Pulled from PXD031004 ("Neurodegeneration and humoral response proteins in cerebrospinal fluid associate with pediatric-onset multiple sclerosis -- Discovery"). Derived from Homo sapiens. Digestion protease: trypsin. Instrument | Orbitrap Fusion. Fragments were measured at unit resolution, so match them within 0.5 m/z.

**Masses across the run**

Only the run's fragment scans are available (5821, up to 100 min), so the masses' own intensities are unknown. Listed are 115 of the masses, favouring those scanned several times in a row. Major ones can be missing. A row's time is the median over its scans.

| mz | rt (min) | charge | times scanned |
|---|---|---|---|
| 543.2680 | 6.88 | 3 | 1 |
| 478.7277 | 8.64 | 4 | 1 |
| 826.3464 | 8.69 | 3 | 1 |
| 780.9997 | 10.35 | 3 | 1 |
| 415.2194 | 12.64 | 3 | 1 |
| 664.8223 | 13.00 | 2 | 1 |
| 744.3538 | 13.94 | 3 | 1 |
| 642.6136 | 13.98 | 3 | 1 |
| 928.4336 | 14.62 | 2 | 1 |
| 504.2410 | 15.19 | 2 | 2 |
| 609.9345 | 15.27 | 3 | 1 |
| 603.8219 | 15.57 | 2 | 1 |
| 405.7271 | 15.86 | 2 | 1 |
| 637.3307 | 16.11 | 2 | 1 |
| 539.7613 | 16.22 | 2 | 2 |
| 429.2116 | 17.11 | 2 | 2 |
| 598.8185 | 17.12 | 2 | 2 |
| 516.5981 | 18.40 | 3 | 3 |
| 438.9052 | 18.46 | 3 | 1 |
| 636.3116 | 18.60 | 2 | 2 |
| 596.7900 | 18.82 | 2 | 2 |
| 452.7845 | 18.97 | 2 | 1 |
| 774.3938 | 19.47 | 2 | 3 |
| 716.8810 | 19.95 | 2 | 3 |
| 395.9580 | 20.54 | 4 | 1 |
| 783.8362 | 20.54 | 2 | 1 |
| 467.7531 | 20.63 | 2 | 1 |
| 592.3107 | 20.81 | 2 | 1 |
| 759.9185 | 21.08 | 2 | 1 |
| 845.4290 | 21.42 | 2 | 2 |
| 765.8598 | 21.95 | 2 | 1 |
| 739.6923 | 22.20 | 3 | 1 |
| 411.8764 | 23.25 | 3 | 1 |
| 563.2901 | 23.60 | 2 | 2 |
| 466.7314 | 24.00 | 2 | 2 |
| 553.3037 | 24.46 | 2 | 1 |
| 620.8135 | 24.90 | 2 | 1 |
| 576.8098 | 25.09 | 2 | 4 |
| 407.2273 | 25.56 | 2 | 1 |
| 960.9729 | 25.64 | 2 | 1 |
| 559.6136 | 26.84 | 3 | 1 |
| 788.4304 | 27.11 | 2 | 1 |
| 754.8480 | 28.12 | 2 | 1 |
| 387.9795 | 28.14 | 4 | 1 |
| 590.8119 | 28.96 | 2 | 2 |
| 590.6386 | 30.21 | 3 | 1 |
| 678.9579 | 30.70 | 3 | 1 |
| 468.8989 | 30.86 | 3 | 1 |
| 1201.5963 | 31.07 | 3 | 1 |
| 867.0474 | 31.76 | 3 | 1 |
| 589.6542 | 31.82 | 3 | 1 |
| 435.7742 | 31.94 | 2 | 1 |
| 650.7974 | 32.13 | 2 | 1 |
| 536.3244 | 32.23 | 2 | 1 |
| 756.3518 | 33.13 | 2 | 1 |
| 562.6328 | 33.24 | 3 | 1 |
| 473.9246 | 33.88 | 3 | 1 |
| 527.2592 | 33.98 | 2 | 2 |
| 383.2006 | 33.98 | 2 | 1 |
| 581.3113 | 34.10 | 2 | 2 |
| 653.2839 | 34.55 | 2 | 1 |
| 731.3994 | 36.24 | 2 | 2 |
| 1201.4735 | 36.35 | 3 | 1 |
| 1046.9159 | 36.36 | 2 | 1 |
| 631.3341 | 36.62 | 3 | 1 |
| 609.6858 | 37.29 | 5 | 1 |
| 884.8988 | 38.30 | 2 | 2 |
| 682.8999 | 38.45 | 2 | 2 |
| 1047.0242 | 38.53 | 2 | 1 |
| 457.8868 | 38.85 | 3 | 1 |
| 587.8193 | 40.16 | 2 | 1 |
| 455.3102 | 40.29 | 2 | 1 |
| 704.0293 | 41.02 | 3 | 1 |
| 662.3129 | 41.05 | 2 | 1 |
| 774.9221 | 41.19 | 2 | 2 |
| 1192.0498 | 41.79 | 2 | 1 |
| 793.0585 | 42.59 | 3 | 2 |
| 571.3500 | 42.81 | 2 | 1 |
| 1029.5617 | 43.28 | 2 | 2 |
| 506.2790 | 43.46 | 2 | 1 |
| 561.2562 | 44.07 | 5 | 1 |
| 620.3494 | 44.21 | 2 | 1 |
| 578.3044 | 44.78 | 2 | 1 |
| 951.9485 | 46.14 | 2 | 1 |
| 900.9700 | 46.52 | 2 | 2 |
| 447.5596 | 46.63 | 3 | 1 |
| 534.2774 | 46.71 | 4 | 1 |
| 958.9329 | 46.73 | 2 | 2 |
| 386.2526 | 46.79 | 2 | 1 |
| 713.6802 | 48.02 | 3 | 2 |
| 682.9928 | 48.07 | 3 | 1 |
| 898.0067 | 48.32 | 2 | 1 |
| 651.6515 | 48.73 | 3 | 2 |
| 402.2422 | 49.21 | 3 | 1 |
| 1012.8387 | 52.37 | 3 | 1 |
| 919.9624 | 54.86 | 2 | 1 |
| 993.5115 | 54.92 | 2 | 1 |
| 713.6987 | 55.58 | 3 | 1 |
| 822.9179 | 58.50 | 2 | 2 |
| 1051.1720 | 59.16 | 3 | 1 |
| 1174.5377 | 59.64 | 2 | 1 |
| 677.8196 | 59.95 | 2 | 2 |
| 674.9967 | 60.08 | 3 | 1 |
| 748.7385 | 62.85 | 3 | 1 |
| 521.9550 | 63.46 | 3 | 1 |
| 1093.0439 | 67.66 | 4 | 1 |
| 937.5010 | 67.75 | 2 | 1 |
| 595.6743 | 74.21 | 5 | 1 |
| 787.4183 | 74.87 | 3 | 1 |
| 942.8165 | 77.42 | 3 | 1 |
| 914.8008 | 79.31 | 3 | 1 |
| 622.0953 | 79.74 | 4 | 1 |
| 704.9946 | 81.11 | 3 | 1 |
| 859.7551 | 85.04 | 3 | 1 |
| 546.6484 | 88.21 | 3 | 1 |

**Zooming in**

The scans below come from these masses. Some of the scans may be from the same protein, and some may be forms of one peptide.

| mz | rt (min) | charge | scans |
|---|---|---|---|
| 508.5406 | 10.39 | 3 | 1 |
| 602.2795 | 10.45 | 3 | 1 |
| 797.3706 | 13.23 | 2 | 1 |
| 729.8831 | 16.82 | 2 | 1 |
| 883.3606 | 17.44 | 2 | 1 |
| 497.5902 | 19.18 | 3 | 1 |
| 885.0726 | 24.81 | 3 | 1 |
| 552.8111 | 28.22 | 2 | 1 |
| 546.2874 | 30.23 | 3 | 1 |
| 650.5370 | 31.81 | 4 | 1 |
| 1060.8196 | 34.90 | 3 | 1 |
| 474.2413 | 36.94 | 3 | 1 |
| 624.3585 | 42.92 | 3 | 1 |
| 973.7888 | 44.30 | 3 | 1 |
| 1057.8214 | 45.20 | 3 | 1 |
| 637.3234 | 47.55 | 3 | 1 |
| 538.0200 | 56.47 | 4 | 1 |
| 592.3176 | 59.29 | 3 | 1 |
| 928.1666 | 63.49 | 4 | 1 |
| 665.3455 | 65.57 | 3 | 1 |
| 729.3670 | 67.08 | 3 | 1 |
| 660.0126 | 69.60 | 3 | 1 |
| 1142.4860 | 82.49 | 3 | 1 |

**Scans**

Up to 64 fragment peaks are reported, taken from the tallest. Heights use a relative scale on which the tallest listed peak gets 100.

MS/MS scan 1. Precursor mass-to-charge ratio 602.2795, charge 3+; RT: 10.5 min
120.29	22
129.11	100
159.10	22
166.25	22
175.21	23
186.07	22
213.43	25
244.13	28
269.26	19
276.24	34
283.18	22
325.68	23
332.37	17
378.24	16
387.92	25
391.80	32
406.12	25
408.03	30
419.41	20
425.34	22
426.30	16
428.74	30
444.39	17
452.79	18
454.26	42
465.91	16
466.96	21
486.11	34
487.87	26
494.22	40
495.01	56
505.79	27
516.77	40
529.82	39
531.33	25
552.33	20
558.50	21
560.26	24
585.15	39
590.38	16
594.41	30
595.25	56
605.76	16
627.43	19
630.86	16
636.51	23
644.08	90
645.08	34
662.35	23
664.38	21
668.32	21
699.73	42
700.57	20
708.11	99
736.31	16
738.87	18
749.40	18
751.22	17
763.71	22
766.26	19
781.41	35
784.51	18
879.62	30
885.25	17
Explained peaks: 175.21 -> y1 +R | 166.25 -> y2²⁺ +R | 465.91 -> y9²⁺ | 494.22 -> y10²⁺ +G | 529.82 -> y11²⁺ +A | 594.41 -> y12²⁺ +E | 644.08 -> y13²⁺ +V | 708.11 -> y14²⁺ +Q | 781.41 -> y15²⁺ +M(+15.99) | 244.13 -> b3 +GGE | 466.96 -> b10²⁺ | 668.32 -> y6-NH3
Likeliest peptide: GGEM(+15.99)QVEAGGTSPAGERR
Assignment confidence: very high, 99%
Other contenders: none
From: VPS10 domain-containing receptor SorCS3 (SORCS3, Q9UPU3)

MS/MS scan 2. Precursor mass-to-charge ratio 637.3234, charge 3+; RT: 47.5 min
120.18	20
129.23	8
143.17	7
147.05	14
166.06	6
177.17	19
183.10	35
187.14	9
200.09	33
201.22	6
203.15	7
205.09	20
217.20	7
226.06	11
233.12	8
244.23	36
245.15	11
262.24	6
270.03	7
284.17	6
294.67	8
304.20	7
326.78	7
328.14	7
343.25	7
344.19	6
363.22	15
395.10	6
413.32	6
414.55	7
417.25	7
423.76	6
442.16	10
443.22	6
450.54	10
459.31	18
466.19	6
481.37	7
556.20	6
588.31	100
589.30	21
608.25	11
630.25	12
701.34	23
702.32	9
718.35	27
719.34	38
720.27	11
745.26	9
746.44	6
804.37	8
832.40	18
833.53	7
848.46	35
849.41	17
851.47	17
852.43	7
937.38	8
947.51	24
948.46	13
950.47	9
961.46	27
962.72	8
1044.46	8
Explained peaks: nothing assigned
Likeliest peptide: not identified

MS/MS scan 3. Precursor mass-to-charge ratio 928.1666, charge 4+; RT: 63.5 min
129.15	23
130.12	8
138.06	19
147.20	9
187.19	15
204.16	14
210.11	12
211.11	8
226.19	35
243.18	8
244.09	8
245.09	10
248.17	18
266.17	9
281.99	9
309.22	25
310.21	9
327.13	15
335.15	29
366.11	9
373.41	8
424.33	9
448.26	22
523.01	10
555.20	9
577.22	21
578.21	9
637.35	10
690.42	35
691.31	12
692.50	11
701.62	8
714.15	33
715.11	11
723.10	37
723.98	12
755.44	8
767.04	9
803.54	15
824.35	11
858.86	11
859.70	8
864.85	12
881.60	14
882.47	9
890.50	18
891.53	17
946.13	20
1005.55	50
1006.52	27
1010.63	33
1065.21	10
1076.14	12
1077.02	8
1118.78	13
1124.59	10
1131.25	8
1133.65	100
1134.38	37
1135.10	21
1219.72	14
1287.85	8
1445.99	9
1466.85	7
Explained peaks: 147.20 -> y1 +K | 248.17 -> y2 +T | 335.15 -> y3 +S | 448.26 -> y4 +L | 577.22 -> y5 +E | 690.42 -> y6 +I | 803.54 -> y7 +L | 890.50 -> y8 +S | 1005.55 -> y9 +D | 1118.78 -> y10 +I | 1219.72 -> y11 +T | 723.10 -> y13²⁺ +PQ | 243.18 -> b4²⁺ | 637.35 -> b12²⁺ | 881.60 -> b16²⁺ | 946.13 -> b17²⁺ +E | 1010.63 -> b18²⁺ +E | 1076.14 -> b19²⁺ +M | 1133.65 -> b20²⁺ +D | 864.85 -> b23³⁺ +PQT | 755.44 -> b7-NH3 | 1124.59 -> b20-H2O²⁺ | 129.15 -> a1 or y1-H2O | 578.21 -> y5 13C | 691.31 -> y6 13C | 1006.52 -> y9 13C
Likeliest peptide: RKEAEGTEEGGEEEDDEEMDPQTIDSLIELSTK
Assignment confidence: very high, 99%
Other contenders: none
From: Neurosecretory protein VGF (VGF, O15240)

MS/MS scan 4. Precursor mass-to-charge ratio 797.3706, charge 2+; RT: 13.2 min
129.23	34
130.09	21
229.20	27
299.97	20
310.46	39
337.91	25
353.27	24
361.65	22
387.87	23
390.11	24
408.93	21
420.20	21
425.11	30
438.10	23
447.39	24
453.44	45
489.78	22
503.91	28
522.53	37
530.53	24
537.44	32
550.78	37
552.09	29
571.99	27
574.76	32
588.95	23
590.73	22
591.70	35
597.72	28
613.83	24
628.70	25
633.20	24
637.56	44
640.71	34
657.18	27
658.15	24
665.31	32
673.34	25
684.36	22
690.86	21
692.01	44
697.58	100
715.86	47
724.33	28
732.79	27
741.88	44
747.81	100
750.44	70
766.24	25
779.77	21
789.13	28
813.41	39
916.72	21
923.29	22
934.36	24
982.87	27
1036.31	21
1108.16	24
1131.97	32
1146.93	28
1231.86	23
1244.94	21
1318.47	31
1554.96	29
Explained peaks: 522.53 -> y4 | 637.56 -> y5 +D | 1036.31 -> y9 | 697.58 -> y12²⁺ +VEE | 1318.47 -> b12 | 129.23 -> y1-H2O | 724.33 -> b7-H2O or b13²⁺
Likeliest peptide: EAVEEPSSKDVM(+15.99)EK
Assignment confidence: very high, 98%
Other contenders: none
From: Chromogranin-A (CHGA, P10645)

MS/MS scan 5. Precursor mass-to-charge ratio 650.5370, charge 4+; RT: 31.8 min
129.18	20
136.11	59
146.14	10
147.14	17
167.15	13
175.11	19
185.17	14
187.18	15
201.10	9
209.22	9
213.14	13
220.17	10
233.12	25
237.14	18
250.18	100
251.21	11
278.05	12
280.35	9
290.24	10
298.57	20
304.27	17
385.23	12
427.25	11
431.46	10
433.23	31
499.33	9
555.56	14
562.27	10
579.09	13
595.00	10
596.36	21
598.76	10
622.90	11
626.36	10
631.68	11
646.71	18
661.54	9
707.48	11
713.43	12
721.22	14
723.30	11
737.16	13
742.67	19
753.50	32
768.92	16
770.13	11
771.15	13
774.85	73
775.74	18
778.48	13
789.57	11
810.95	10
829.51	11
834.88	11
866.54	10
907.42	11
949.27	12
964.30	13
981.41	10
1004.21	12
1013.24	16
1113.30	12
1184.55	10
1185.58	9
Explained peaks: 175.11 -> y1 +R | 304.27 -> y2 +E | 433.23 -> y3 +E | 562.27 -> y4 +E | 778.48 -> y6 +ES | 907.42 -> y7 +E | 964.30 -> y8 +G | 1184.55 -> y10 +GY | 661.54 -> y11²⁺ +H | 1013.24 -> y17²⁺ | 1113.30 -> y19²⁺ +SL | 742.67 -> y19³⁺ | 774.85 -> y20³⁺ +P | 278.05 -> b2 +NY | 737.16 -> b13²⁺ | 250.18 -> a2 | 136.11 -> Imm-Y
Likeliest peptide: NYPSLELDKM(+15.99)AHGYGEESEEER
Assignment confidence: very high, 99%
Other contenders: none
From: Secretogranin-1 (CHGB, P05060)

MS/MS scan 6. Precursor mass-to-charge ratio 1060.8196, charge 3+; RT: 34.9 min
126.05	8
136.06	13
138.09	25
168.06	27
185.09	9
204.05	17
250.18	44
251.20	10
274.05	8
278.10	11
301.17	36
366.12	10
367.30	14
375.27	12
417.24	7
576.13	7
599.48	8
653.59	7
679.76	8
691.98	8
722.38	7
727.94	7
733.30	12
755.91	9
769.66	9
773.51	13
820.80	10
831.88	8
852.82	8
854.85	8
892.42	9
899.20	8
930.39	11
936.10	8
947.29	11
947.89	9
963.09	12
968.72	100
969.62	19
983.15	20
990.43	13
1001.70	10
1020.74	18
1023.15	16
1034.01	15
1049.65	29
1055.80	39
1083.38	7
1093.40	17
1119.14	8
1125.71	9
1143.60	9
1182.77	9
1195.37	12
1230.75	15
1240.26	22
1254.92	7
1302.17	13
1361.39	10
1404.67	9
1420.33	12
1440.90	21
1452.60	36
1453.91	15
Relative to scan 5, this peptide measures about 581.32 Da heavier. Shared peaks include that scan's b2. Shifted by that mass, divided by the ion's charge: scan 5's y4 to 1143.60 (y10 here), y19³⁺ to 936.10 (y25³⁺ here), y20³⁺ to 968.72 (y26³⁺ here).
Explained peaks: 204.05 -> y2 +GK | 301.17 -> y3 +P | 1143.60 -> y10 | 773.51 -> y14²⁺ | 854.85 -> y15²⁺ +Y | 1182.77 -> y21²⁺ | 936.10 -> y25³⁺ | 1452.60 -> y26²⁺ +P | 968.72 -> y26³⁺ | 1023.15 -> y27³⁺ +Y | 278.10 -> b2 +NY | 375.27 -> b3 +P | 1440.90 -> b25²⁺ | 250.18 -> a2 | 1230.75 -> y11 or y22-NH3²⁺ | 136.06 -> Imm-Y
Likeliest peptide: NYPSLELDKM(+15.99)AHGYGEESEEERGLEPGK
Assignment confidence: high, 90%
Other contenders: none
From: Secretogranin-1 (CHGB, P05060)

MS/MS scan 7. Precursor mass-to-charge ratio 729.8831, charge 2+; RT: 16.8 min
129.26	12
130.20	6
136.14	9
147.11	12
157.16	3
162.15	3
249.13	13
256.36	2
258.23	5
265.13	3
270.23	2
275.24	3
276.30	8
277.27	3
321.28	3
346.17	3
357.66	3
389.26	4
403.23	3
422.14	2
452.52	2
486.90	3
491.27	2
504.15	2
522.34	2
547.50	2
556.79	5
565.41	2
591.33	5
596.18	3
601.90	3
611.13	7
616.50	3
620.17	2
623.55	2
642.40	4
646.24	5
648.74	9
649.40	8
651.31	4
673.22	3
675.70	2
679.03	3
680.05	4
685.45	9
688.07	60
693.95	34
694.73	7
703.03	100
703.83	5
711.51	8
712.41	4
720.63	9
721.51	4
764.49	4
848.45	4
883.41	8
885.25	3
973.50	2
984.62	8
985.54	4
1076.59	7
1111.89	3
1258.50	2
Explained peaks: nothing assigned
Likeliest peptide: no confident match

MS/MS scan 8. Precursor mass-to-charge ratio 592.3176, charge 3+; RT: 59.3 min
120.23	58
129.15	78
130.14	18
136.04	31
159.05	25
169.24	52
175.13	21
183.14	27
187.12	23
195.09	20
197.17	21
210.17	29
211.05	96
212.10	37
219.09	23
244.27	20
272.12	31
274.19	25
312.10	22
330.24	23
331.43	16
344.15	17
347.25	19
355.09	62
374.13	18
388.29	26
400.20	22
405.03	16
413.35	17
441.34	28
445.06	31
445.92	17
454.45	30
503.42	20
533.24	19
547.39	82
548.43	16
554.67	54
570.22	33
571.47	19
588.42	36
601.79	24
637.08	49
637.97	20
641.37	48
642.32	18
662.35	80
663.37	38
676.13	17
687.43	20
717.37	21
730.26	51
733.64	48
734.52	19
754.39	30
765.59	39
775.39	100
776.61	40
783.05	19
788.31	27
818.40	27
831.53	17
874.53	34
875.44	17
Explained peaks: 175.13 -> y1 +R | 272.12 -> y2 +P | 400.20 -> y3 +K | 547.39 -> y4 +F | 274.19 -> y4²⁺ | 662.35 -> y5 +D | 775.39 -> y6 +I | 388.29 -> y6²⁺ | 874.53 -> y7 +V | 676.13 -> y11²⁺ | 733.64 -> y12²⁺ +D | 783.05 -> y13²⁺ +V | 831.53 -> y14²⁺ +P | 554.67 -> y14³⁺ | 211.05 -> b2 +IP | 754.39 -> b7 | 183.14 -> a2 | 120.23 -> Imm-F | 548.43 -> y4 13C | 663.37 -> y5 13C | 875.44 -> y7 13C
Likeliest peptide: IPVDEEAFVIDFKPR
Assignment confidence: very high, 99%
Other contenders: none
From: Peptidyl-glycine alpha-amidating monooxygenase (PAM, P19021)

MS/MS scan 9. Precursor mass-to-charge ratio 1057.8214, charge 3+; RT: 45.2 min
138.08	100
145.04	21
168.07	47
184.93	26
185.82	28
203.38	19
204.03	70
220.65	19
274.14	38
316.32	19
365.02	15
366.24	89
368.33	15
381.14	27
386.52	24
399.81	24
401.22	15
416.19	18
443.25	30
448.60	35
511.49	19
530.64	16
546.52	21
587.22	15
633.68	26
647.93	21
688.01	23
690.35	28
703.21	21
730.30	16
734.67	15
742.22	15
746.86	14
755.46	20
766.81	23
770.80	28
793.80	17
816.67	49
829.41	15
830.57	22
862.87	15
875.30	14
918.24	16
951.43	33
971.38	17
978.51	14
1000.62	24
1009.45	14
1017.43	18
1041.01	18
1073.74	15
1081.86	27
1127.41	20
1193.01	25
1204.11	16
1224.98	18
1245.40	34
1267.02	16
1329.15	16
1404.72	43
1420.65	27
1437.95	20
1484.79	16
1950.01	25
Explained peaks: 443.25 -> y7²⁺ | 1404.72 -> y12 | 1081.86 -> y20²⁺ | 274.14 -> b4²⁺ | 448.60 -> b7²⁺ +PHD | 1009.45 -> b8 +I | 633.68 -> b11²⁺ +VAS | 730.30 -> y6-H2O
Likeliest peptide: HFDM(+15.99)PHDIVASEDGTVYIGDAHTNTVWK
Assignment confidence: high, 90%
Other contenders: none
From: Peptidyl-glycine alpha-amidating monooxygenase (PAM, P19021)

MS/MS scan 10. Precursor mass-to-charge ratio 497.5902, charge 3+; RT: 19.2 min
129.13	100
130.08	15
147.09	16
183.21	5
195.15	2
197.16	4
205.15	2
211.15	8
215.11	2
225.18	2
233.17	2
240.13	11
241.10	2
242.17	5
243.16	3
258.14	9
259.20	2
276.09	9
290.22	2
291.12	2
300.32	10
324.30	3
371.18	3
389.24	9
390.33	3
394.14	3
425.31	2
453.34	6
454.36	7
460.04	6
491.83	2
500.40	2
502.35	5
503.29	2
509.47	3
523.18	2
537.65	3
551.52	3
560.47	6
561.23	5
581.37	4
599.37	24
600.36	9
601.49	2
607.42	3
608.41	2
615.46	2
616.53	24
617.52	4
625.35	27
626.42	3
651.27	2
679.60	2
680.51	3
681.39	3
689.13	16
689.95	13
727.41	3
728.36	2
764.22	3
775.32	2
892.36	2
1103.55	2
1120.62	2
Explained peaks: 147.09 -> y1 +K | 389.24 -> y3 +QN | 324.30 -> y5²⁺ +EE | 1120.62 -> y9 | 258.14 -> b2 +QE | 502.35 -> b4 +IM | 129.13 -> y1-H2O | 240.13 -> b2-H2O | 491.83 -> parent-H2O³⁺ | 390.33 -> y3 13C | 503.29 -> b4 13C
Likeliest peptide: QEIMTLKEEQNK
Assignment confidence: very high, 99%
Other contenders: none
From: Centromere protein F (CENPF, P49454)

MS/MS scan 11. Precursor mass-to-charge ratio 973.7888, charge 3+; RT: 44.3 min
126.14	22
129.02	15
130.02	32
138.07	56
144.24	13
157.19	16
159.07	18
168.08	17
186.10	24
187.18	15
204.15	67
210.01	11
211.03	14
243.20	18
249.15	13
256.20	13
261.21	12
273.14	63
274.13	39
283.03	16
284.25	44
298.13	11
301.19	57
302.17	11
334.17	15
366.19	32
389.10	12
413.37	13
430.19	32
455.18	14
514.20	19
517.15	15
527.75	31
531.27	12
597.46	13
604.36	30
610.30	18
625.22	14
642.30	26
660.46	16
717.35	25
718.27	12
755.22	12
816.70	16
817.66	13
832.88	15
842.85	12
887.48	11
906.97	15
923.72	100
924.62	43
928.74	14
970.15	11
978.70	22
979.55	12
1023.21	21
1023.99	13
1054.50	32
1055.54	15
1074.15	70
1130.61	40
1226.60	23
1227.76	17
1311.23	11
Explained peaks: 204.15 -> y2 +GK | 389.10 -> y4 +AN | 517.15 -> y6 +GA | 604.36 -> y7 +S | 717.35 -> y8 +L | 887.48 -> y10 +AV | 923.72 -> y19²⁺ | 1074.15 -> y22²⁺ +TAQ | 1130.61 -> y23²⁺ +I | 301.19 -> b2 +NW | 430.19 -> b3 +E | 531.27 -> b4 +T | 129.02 -> y1-H2O | 186.10 -> y2-H2O | 514.20 -> b4-NH3 | 642.30 -> b5-H2O | 273.14 -> a2 | 159.07 -> Imm-W | 718.27 -> y8 13C
Likeliest peptide: NWETEITAQPDGGKTEN(+0.98)C(+57.02)AVLSGAANGK
Assignment confidence: moderate, 75%
Other contenders: NWETEITAQPDGGKTENC(+57.02)AVLSGAANGK picked at isotope +1 (very low, 5%); NWETEITAQ(+0.98)PDGGKTENC(+57.02)AVLSGAANGK (very low, 5%)
From: Tetranectin (CLEC3B, P05452)

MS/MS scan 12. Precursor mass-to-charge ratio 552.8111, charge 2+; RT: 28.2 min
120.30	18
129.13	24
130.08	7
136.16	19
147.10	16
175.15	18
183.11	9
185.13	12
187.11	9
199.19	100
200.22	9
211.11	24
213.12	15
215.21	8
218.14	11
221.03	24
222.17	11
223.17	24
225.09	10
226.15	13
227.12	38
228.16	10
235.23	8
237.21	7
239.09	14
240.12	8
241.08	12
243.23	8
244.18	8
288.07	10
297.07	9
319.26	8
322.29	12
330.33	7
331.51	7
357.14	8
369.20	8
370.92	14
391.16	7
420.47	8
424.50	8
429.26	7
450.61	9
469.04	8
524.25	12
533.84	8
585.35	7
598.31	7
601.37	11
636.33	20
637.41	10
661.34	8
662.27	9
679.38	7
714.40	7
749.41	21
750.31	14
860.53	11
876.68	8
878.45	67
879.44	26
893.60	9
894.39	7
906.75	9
Explained peaks: 147.10 -> y1 +K | 218.14 -> y2 +A | 319.26 -> y3 +T | 636.33 -> y6 +SQ(+0.98)T | 749.41 -> y7 +L | 878.45 -> y8 +E | 227.12 -> b2 +II | 129.13 -> y1-H2O | 199.19 -> a2 | 637.41 -> y6 13C | 879.44 -> y8 13C
Likeliest peptide: IIELSQ(+0.98)TTAK
Assignment confidence: high, 95%
Other contenders: none
From: Neural cell adhesion molecule 2 (NCAM2, O15394)

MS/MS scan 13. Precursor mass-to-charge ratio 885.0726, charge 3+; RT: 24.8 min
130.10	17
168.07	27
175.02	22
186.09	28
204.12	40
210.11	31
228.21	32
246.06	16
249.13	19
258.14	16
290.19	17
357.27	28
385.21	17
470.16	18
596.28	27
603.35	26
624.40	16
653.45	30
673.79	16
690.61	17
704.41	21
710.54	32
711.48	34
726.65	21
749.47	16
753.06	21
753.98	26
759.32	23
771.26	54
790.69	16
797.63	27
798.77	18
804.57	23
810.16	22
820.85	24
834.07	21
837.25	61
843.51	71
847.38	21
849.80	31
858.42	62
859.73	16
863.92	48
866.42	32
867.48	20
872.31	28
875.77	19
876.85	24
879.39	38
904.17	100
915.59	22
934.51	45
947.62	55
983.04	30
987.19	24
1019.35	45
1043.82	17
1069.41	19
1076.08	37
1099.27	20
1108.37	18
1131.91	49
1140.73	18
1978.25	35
Explained peaks: 175.02 -> y1 +R | 934.51 -> y7 | 726.65 -> y11²⁺ | 790.69 -> y12²⁺ +K | 904.17 -> y14²⁺ +PE | 603.35 -> y14³⁺ | 947.62 -> y15²⁺ +S | 983.04 -> y16²⁺ +A | 1076.08 -> y18²⁺ +DA | 866.42 -> y22³⁺ | 246.06 -> b3 +GST | 847.38 -> b9 | 228.21 -> b3-H2O | 357.27 -> b4-H2O | 837.25 -> y6 or y21³⁺ | 879.39 -> parent-H2O³⁺
Likeliest peptide: GSTEQDAASPEKEKM(+15.99)NPLEQYER
Assignment confidence: high, 90%
Other contenders: none
From: Amyloid beta precursor like protein 1 (APLP1, P51693)

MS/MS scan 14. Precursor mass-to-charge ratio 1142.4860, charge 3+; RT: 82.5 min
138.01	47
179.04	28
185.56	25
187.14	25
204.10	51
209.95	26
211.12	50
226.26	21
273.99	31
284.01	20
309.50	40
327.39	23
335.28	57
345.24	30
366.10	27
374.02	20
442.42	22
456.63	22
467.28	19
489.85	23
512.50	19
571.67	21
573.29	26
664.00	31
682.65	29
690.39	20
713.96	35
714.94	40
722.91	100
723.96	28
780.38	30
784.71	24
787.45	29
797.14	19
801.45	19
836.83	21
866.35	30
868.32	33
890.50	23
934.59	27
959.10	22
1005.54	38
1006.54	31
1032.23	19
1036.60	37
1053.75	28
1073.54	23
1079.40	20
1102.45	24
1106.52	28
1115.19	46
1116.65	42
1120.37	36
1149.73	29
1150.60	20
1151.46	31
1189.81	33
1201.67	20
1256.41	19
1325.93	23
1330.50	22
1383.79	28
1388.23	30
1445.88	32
Compared with scan 3, this peptide measures about 284.20 Da lighter. The peaks in common include scan 3's y3, y6, y8, y9 and y13²⁺. Shifted by that mass, divided by the ion's charge: scan 3's b18²⁺ to 868.32 (b16²⁺ here).
Explained peaks: 335.28 -> y3 +STK | 690.39 -> y6 +IEL | 890.50 -> y8 +SL | 1005.54 -> y9 +D | 722.91 -> y13²⁺ | 780.38 -> y14²⁺ +D | 868.32 -> b16²⁺ | 1201.67 -> y11-H2O | 1006.54 -> y9 13C
Likeliest peptide: EAEGTEEGGEEEDDEEMDPQTIDSLIELSTK
Assignment confidence: low, 60%
Other contenders: none
From: Neurosecretory protein VGF (VGF, O15240), if the peptide is right

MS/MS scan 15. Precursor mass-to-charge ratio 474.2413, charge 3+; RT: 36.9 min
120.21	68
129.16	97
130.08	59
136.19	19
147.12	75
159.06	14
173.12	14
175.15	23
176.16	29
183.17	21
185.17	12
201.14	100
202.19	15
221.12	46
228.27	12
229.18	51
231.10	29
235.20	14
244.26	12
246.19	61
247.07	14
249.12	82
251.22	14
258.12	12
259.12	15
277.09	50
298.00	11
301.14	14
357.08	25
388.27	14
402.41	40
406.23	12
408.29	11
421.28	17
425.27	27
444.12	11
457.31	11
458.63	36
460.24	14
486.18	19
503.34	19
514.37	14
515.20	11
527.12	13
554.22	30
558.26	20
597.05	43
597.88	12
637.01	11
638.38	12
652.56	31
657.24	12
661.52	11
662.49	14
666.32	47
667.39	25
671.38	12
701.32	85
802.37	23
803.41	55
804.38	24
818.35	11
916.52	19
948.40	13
Explained peaks: 147.12 -> y1 +K | 246.19 -> y2 +V | 503.34 -> y4 +QE | 666.32 -> y5 +Y | 803.41 -> y6 +H | 402.41 -> y6²⁺ | 916.52 -> y7 +L | 458.63 -> y7²⁺ | 597.05 -> y9²⁺ +FE | 661.52 -> y10²⁺ +Q(+0.98) | 229.18 -> b2 +VQ(+0.98) | 129.16 -> y1-H2O | 201.14 -> a2 | 120.21 -> Imm-F | 136.19 -> Imm-Y | 667.39 -> y5 13C | 804.38 -> y6 13C
Likeliest peptide: VQ(+0.98)FELHYQEVK
Assignment confidence: very high, 98%
Other contenders: none
From: Inter-alpha-trypsin inhibitor heavy chain H2 (ITIH2, P19823)

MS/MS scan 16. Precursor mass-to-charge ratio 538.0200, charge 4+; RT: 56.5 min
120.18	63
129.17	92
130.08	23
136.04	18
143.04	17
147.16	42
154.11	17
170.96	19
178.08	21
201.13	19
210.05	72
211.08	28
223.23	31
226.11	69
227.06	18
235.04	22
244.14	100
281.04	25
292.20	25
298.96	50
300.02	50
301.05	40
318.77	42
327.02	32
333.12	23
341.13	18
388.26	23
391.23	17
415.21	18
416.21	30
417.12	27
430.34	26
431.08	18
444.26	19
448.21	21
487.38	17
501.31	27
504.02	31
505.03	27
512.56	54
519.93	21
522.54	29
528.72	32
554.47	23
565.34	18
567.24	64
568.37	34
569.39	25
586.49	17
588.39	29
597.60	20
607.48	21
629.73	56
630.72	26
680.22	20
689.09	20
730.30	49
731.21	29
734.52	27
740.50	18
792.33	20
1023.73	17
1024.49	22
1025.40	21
Explained peaks: 147.16 -> y1 +K | 244.14 -> y2 +P | 391.23 -> y3 +F | 730.30 -> y6 +THT | 1024.49 -> y8 +FF | 586.49 -> y9²⁺ +M(+15.99) | 629.73 -> y10²⁺ +S | 567.24 -> b5 | 792.33 -> b7 +PQ | 129.17 -> y1-H2O | 226.11 -> y2-H2O | 554.47 -> b10-H2O²⁺ | 120.18 -> Imm-F | 731.21 -> y6 13C
Likeliest peptide: FKSGFPQVSM(+15.99)FFTHTFPK
Assignment confidence: very high, 99%
Other contenders: none
From: Histidine-rich glycoprotein (HRG, P04196)

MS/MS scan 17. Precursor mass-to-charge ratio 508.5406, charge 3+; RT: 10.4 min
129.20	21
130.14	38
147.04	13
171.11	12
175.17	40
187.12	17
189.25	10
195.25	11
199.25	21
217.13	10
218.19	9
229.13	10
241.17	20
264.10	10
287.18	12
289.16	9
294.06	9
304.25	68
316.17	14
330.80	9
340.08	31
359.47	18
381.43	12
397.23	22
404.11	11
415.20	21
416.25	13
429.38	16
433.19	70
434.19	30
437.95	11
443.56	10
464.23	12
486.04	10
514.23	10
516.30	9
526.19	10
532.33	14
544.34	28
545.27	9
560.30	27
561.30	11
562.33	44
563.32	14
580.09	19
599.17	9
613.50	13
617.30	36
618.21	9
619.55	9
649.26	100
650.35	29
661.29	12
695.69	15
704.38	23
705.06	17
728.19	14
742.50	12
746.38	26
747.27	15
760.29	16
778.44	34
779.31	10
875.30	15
Compared with scan 5, this peptide measures about 1075.52 Da lighter. The peaks in common include that scan's y1, y2, y3, y4, y6 and y11²⁺. Shifted by that mass, divided by the ion's charge: that scan's b13²⁺ to 199.25 (b4²⁺ here).
Explained peaks: 175.17 -> y1 +R | 304.25 -> y2 +E | 433.19 -> y3 +E | 562.33 -> y4 +E | 649.26 -> y5 +S | 778.44 -> y6 +E | 661.29 -> y11²⁺ | 340.08 -> b3 +MAH | 397.23 -> b4 +G | 199.25 -> b4²⁺ | 560.30 -> b5 +Y | 617.30 -> b6 +G | 746.38 -> b7 +E | 875.30 -> b8 +E | 287.18 -> y2-NH3 | 544.34 -> y4-H2O | 429.38 -> b8-H2O²⁺ | 532.33 -> a5 | 561.30 -> b5 13C | 563.32 -> y4 13C | 618.21 -> b6 13C | 650.35 -> y5 13C | 747.27 -> b7 13C | 779.31 -> y6 13C
Likeliest peptide: MAHGYGEESEEER
Assignment confidence: very high, 99%
Other contenders: none
From: Secretogranin-1 (CHGB, P05060)

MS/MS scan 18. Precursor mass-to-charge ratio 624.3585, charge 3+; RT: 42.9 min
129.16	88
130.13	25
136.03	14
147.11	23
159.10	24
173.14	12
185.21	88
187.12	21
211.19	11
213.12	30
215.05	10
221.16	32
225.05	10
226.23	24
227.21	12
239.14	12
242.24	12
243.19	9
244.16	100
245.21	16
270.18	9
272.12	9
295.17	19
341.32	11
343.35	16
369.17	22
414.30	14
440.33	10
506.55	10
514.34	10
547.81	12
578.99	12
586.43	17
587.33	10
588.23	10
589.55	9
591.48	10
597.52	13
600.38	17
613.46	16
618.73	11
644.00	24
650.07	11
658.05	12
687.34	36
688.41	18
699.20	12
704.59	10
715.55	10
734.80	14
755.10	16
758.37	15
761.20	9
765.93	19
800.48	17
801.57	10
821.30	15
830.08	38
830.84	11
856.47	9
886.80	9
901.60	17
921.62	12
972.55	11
Explained peaks: 147.11 -> y1 +K | 244.16 -> y2 +P | 414.30 -> y4 +GL | 600.38 -> y5 +W | 687.34 -> y6 +S | 800.48 -> y7 +L | 901.60 -> y8 +T | 972.55 -> y9 +A | 765.93 -> y14²⁺ | 830.08 -> y15²⁺ +K | 886.80 -> y16²⁺ +I | 213.12 -> b2 +VI | 341.32 -> b3 +K | 440.33 -> b4 +V | 221.16 -> b4²⁺ | 758.37 -> b14²⁺ | 129.16 -> y1-H2O | 185.21 -> a2 | 159.10 -> Imm-W | 688.41 -> y6 13C | 801.57 -> y7 13C
Likeliest peptide: VIKVDKDTATLSWGLPK
Assignment confidence: very high, 99%
Other contenders: none
From: Neural cell adhesion molecule L1-like protein (CHL1, O00533)

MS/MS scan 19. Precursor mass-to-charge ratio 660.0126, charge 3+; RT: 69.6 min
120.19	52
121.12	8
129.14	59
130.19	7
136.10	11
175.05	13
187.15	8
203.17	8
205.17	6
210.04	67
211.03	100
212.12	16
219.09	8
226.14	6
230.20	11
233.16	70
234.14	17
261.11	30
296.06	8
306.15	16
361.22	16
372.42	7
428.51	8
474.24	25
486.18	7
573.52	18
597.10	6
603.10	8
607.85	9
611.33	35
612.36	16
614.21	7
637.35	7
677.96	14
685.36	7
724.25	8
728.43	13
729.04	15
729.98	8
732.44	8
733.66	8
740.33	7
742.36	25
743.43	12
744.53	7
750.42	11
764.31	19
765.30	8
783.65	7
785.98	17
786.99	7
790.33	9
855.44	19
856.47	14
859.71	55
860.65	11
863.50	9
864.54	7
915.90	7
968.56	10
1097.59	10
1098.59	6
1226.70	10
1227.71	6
Explained peaks: 175.05 -> y1 +R | 361.22 -> y2 +W | 474.24 -> y3 +L | 611.33 -> y4 +H | 306.15 -> y4²⁺ | 742.36 -> y5 +M | 855.44 -> y6 +L | 428.51 -> y6²⁺ | 968.56 -> y7 +I | 1097.59 -> y8 +E | 1226.70 -> y9 +E | 677.96 -> y10²⁺ +K | 728.43 -> y11²⁺ +T | 486.18 -> y11³⁺ | 785.98 -> y12²⁺ +D | 859.71 -> y13²⁺ +F | 573.52 -> y13³⁺ | 915.90 -> y14²⁺ +L | 261.11 -> b2 +FL | 233.16 -> a2 | 120.19 -> Imm-F | 612.36 -> y4 13C | 743.43 -> y5 13C | 1098.59 -> y8 13C | 1227.71 -> y9 13C
Likeliest peptide: FLFDTKEEILMHLWR
Assignment confidence: very high, 99%
Other contenders: none
From: Beta-Ala-His dipeptidase (CNDP1, Q96KN2)

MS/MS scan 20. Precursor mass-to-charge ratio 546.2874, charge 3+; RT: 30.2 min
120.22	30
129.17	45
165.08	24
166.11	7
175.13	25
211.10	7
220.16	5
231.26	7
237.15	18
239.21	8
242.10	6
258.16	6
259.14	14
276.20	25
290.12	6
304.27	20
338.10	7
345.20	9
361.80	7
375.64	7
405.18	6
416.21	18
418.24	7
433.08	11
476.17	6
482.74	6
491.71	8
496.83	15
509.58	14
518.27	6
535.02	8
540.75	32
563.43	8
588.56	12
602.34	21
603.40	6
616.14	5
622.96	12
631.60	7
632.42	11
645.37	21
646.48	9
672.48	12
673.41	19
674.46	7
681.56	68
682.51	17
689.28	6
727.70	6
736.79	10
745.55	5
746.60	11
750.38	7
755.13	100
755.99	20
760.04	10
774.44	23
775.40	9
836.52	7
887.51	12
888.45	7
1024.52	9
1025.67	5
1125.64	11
Explained peaks: 175.13 -> y1 +R | 304.27 -> y2 +E | 645.37 -> y5 +VIE | 774.44 -> y6 +Q(+0.98) | 887.51 -> y7 +L | 1024.52 -> y8 +H | 1125.64 -> y9 +T | 563.43 -> y9²⁺ | 681.56 -> y11²⁺ +VH | 745.55 -> y12²⁺ +Q | 276.20 -> b2 +FQ | 750.38 -> b6 | 375.64 -> b6²⁺ | 496.83 -> b8²⁺ +LQ(+0.98) | 416.21 -> y3-NH3 | 622.96 -> y10-H2O²⁺ | 672.48 -> y11-H2O²⁺ | 258.16 -> b2-H2O | 259.14 -> b2-NH3 | 120.22 -> Imm-F | 646.48 -> y5 13C | 775.40 -> y6 13C | 888.45 -> y7 13C | 1025.67 -> y8 13C
Likeliest peptide: FQVHTHLQ(+0.98)VIEER
Assignment confidence: very high, 99%
Other contenders: none
From: Amyloid beta precursor like protein 1 (APLP1, P51693)

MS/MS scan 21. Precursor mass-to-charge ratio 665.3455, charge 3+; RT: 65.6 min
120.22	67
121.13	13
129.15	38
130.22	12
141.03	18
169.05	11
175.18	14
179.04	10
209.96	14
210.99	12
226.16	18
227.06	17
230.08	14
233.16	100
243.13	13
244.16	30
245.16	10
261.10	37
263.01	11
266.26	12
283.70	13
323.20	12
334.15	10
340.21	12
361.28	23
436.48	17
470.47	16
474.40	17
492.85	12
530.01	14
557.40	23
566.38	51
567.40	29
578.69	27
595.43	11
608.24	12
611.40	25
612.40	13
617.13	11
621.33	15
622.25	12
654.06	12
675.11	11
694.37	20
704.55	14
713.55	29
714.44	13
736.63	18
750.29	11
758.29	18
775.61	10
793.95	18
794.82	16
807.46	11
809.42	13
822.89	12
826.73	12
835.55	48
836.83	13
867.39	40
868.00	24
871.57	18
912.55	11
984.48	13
Relative to scan 19, the neutral mass is about 16.00 Da heavier. Recurring here: that scan's b2, y1, y2, y3 and y4. Shifted by that mass, divided by the ion's charge: scan 19's y5 to 758.29, y6 to 871.57, y6²⁺ to 436.48, y7 to 984.48, y11²⁺ to 736.63.
Explained peaks: 175.18 -> y1 +R | 361.28 -> y2 +W | 474.40 -> y3 +L | 611.40 -> y4 +H | 758.29 -> y5 +M(+15.99) | 871.57 -> y6 +L | 436.48 -> y6²⁺ | 984.48 -> y7 +I | 492.85 -> y7²⁺ | 557.40 -> y8²⁺ +E | 736.63 -> y11²⁺ +TKE | 793.95 -> y12²⁺ +D | 867.39 -> y13²⁺ +F | 261.10 -> b2 +FL | 243.13 -> b2-H2O | 233.16 -> a2 | 120.22 -> Imm-F | 612.40 -> y4 13C
Likeliest peptide: FLFDTKEEILM(+15.99)HLWR
Assignment confidence: very high, 99%
Other contenders: none
From: Beta-Ala-His dipeptidase (CNDP1, Q96KN2)

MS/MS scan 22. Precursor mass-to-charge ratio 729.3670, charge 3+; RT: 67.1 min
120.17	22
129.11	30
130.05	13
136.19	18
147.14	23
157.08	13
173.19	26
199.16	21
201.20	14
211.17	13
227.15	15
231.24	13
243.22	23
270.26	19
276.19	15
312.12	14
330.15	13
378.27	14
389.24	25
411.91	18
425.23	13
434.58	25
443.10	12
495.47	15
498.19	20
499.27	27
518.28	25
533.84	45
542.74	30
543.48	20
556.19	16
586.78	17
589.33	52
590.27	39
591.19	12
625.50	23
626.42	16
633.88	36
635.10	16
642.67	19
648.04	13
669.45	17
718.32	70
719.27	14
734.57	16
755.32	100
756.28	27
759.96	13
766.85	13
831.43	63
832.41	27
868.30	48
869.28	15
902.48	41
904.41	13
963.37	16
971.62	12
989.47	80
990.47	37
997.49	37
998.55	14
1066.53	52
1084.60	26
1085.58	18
Explained peaks: 147.14 -> y1 +K | 276.19 -> y2 +E | 389.24 -> y3 +L | 518.28 -> y4 +E | 589.33 -> y5 +A | 718.32 -> y6 +E | 831.43 -> y7 +I | 902.48 -> y8 +A | 989.47 -> y9 +S | 495.47 -> y9²⁺ | 498.19 -> b4 | 755.32 -> b6 +QE | 378.27 -> b6²⁺ | 868.30 -> b7 +L | 997.49 -> b8 +E | 499.27 -> b8²⁺ | 542.74 -> b9²⁺ +S | 533.84 -> b9-H2O²⁺ | 633.88 -> b11-H2O²⁺ | 669.45 -> b12-H2O²⁺ | 129.11 -> a1 or y1-H2O | 1084.60 -> b9 or y10-H2O | 719.27 -> y6 13C | 756.28 -> b6 13C | 832.41 -> y7 13C | 869.28 -> b7 13C | 990.47 -> y9 13C | 998.55 -> b8 13C
Likeliest peptide: RPEDQELESLSAIEAELEK
Assignment confidence: very high, 99%
Other contenders: none
From: Chromogranin-A (CHGA, P10645)

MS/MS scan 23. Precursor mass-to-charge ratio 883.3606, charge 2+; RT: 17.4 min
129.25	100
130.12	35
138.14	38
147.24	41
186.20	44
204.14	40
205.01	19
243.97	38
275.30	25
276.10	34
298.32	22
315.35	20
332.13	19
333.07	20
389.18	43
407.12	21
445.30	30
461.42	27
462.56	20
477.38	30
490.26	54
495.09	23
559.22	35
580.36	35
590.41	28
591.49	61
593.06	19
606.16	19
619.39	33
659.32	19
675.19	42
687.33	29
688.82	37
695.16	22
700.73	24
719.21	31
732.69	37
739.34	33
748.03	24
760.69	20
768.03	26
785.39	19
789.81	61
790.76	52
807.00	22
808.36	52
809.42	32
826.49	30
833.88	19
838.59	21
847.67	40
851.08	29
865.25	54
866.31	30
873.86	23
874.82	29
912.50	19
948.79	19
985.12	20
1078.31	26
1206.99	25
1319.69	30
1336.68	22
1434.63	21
Explained peaks: 147.24 -> y1 +K | 275.30 -> y2 +Q | 332.13 -> y3 +G | 461.42 -> y4 +E | 580.36 -> b5 | 695.16 -> b6 +D | 1434.63 -> b13 | 389.18 -> b3-NH3
Likeliest peptide: C(+57.02)NMSSDGSEHSLEGQK
Assignment confidence: high, 90%
Other contenders: none
From: Receptor-type tyrosine-protein phosphatase zeta (PTPRZ1, P23471)

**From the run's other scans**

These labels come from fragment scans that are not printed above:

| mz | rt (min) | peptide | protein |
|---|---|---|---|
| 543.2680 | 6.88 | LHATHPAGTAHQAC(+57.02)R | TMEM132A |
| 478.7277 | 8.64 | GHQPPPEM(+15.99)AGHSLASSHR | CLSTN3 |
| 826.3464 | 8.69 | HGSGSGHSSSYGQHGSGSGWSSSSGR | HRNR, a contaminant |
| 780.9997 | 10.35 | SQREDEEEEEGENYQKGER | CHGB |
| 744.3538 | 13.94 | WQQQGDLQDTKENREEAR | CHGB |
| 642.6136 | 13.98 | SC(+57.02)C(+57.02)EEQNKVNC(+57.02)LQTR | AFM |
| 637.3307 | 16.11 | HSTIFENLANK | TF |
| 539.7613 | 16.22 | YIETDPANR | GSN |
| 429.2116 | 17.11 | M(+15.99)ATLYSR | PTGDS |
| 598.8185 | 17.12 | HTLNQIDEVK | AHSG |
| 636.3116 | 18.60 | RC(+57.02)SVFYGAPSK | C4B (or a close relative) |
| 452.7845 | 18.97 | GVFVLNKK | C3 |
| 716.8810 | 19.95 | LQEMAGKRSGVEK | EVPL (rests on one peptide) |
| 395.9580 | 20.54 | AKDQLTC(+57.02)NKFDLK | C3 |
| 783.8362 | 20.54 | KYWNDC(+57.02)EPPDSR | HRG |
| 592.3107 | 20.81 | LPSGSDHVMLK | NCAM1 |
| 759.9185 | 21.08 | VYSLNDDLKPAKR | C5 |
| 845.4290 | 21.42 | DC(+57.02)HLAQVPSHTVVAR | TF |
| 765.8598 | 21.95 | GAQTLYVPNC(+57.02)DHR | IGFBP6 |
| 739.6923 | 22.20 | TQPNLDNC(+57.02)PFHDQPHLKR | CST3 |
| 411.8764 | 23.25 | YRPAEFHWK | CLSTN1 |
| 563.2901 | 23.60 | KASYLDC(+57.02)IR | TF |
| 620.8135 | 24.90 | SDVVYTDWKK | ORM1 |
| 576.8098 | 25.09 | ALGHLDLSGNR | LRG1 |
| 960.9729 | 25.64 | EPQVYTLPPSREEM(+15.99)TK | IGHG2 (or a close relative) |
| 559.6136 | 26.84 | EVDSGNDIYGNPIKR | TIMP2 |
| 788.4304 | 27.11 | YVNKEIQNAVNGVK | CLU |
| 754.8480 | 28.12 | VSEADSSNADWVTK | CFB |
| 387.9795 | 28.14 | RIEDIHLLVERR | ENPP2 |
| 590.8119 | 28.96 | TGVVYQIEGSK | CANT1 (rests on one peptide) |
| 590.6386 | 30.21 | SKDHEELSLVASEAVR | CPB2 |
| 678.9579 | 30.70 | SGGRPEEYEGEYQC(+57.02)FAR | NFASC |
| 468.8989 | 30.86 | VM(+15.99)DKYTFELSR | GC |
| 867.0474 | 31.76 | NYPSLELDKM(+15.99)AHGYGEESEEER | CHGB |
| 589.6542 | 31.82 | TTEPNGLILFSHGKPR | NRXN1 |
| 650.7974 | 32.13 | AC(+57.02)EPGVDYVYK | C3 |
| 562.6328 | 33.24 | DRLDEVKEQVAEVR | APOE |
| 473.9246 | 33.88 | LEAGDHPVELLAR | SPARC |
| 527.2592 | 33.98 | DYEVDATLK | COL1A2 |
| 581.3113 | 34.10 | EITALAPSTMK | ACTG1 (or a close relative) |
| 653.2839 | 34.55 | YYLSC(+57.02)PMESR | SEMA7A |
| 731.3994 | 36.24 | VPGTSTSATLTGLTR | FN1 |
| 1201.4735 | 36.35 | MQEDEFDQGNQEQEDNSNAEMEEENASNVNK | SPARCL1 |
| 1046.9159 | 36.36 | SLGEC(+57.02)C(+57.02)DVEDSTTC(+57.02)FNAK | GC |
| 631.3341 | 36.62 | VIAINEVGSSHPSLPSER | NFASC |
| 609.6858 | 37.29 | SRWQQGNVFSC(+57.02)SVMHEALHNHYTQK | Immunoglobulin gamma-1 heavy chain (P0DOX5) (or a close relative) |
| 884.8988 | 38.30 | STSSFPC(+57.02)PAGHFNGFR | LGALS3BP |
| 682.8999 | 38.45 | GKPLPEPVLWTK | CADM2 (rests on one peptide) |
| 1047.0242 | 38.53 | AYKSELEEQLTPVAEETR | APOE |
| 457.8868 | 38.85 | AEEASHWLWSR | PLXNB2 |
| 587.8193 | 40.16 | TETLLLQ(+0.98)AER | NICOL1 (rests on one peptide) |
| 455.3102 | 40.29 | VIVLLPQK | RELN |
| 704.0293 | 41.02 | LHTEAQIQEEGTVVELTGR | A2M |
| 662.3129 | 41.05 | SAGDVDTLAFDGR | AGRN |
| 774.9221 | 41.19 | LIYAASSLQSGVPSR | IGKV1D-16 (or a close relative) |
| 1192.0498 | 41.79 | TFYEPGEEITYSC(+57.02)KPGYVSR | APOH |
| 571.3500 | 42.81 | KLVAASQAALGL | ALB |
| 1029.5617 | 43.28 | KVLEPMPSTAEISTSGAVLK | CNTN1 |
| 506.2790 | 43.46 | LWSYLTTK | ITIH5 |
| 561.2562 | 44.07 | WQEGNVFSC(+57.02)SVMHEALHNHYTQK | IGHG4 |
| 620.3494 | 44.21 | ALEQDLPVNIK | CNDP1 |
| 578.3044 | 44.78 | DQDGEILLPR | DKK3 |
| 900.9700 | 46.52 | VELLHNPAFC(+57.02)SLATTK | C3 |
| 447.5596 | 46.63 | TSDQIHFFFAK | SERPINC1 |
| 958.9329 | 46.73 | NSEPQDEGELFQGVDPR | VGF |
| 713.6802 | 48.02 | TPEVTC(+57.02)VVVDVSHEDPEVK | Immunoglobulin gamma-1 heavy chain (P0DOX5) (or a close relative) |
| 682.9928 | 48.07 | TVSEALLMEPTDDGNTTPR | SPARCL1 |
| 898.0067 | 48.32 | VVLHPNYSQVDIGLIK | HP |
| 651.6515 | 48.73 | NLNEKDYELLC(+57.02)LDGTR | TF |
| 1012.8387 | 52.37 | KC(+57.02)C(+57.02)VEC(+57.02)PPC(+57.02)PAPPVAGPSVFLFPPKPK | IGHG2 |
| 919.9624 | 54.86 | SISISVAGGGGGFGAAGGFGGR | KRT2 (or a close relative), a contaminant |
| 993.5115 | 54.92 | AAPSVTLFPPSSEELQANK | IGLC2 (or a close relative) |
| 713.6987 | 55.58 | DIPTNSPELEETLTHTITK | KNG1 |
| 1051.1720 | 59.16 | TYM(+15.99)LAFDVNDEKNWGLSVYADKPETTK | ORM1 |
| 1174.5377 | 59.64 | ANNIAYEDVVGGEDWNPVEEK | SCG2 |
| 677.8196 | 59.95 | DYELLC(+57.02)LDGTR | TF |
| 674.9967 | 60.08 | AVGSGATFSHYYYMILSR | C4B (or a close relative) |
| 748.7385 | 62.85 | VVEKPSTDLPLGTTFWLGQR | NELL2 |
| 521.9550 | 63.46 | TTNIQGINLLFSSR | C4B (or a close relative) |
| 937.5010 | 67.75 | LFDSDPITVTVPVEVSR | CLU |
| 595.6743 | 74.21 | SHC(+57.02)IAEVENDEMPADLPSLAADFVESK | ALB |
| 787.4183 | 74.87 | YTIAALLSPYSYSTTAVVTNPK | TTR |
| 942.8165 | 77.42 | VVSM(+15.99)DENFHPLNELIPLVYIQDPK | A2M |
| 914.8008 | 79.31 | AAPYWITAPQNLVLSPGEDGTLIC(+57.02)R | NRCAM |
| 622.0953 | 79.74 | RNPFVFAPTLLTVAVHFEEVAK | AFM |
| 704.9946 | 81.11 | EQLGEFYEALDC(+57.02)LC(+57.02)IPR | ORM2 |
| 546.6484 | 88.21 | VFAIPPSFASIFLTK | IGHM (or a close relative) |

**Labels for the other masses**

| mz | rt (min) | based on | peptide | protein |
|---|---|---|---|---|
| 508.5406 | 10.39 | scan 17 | MAHGYGEESEEER | CHGB |
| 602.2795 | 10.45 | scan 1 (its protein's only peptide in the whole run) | GGEM(+15.99)QVEAGGTSPAGERR | SORCS3 (rests on one peptide) |
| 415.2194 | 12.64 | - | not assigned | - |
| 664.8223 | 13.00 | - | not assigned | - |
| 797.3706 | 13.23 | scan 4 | EAVEEPSSKDVM(+15.99)EK | CHGA |
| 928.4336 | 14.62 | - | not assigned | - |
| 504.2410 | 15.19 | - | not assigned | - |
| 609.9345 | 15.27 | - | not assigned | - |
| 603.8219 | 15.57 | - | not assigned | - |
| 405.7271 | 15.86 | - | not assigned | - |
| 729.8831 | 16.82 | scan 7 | not assigned | - |
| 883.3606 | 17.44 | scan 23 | C(+57.02)NMSSDGSEHSLEGQK | PTPRZ1 |
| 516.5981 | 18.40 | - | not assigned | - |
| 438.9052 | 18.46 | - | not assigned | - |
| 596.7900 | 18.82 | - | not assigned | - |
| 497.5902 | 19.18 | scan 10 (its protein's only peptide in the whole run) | QEIMTLKEEQNK | CENPF (rests on one peptide) |
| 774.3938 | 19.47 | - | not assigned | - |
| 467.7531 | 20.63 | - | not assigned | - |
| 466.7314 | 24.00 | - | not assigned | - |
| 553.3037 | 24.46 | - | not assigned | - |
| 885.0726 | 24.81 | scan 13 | GSTEQDAASPEKEKM(+15.99)NPLEQYER | APLP1 |
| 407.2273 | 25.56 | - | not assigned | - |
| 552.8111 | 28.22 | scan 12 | IIELSQ(+0.98)TTAK | NCAM2 |
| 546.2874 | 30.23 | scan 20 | FQVHTHLQ(+0.98)VIEER | APLP1 |
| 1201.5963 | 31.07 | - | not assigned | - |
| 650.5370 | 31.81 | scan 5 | NYPSLELDKM(+15.99)AHGYGEESEEER | CHGB |
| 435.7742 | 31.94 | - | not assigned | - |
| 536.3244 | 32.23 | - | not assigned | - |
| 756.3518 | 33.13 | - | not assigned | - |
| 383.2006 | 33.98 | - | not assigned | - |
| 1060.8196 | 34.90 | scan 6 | NYPSLELDKM(+15.99)AHGYGEESEEERGLEPGK | CHGB |
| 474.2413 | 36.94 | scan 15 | VQ(+0.98)FELHYQEVK | ITIH2 |
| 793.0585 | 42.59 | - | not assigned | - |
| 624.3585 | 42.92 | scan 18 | VIKVDKDTATLSWGLPK | CHL1 |
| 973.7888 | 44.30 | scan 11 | NWETEITAQPDGGKTEN(+0.98)C(+57.02)AVLSGAANGK (modification uncertain) | CLEC3B |
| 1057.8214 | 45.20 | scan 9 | HFDM(+15.99)PHDIVASEDGTVYIGDAHTNTVWK | PAM |
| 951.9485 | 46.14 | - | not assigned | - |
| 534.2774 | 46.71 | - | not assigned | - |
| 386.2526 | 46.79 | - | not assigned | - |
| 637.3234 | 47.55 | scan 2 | not assigned | - |
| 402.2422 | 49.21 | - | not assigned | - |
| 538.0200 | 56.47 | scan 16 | FKSGFPQVSM(+15.99)FFTHTFPK | HRG |
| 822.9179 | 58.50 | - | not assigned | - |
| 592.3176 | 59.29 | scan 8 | IPVDEEAFVIDFKPR | PAM |
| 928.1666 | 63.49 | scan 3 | RKEAEGTEEGGEEEDDEEMDPQTIDSLIELSTK | VGF |
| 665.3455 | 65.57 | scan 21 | FLFDTKEEILM(+15.99)HLWR | CNDP1 |
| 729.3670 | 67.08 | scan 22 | RPEDQELESLSAIEAELEK | CHGA |
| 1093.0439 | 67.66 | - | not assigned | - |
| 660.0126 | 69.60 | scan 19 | FLFDTKEEILMHLWR | CNDP1 |
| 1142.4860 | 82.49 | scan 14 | EAEGTEEGGEEEDDEEMDPQTIDSLIELSTK (uncertain) | VGF, if the peptide is right |
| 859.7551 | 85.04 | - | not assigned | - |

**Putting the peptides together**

- Scans 4 and 22: 2 peptides of Chromogranin-A (CHGA, P10645). These scans cover residues 119-132 and 428-446 of its 457 residues.
- Scans 5, 6 and 17: 3 peptides of Secretogranin-1 (CHGB, P05060). These scans cover residues 388-415 of its 677 residues.
- Scans 8 and 9: 2 peptides of Peptidyl-glycine alpha-amidating monooxygenase (PAM, P19021). These scans cover residues 81-95 and 778-805 of its 973 residues.
- Scans 13 and 20: 2 peptides of Amyloid beta precursor like protein 1 (APLP1, P51693). These scans cover residues 447-459 and 526-548 of its 650 residues.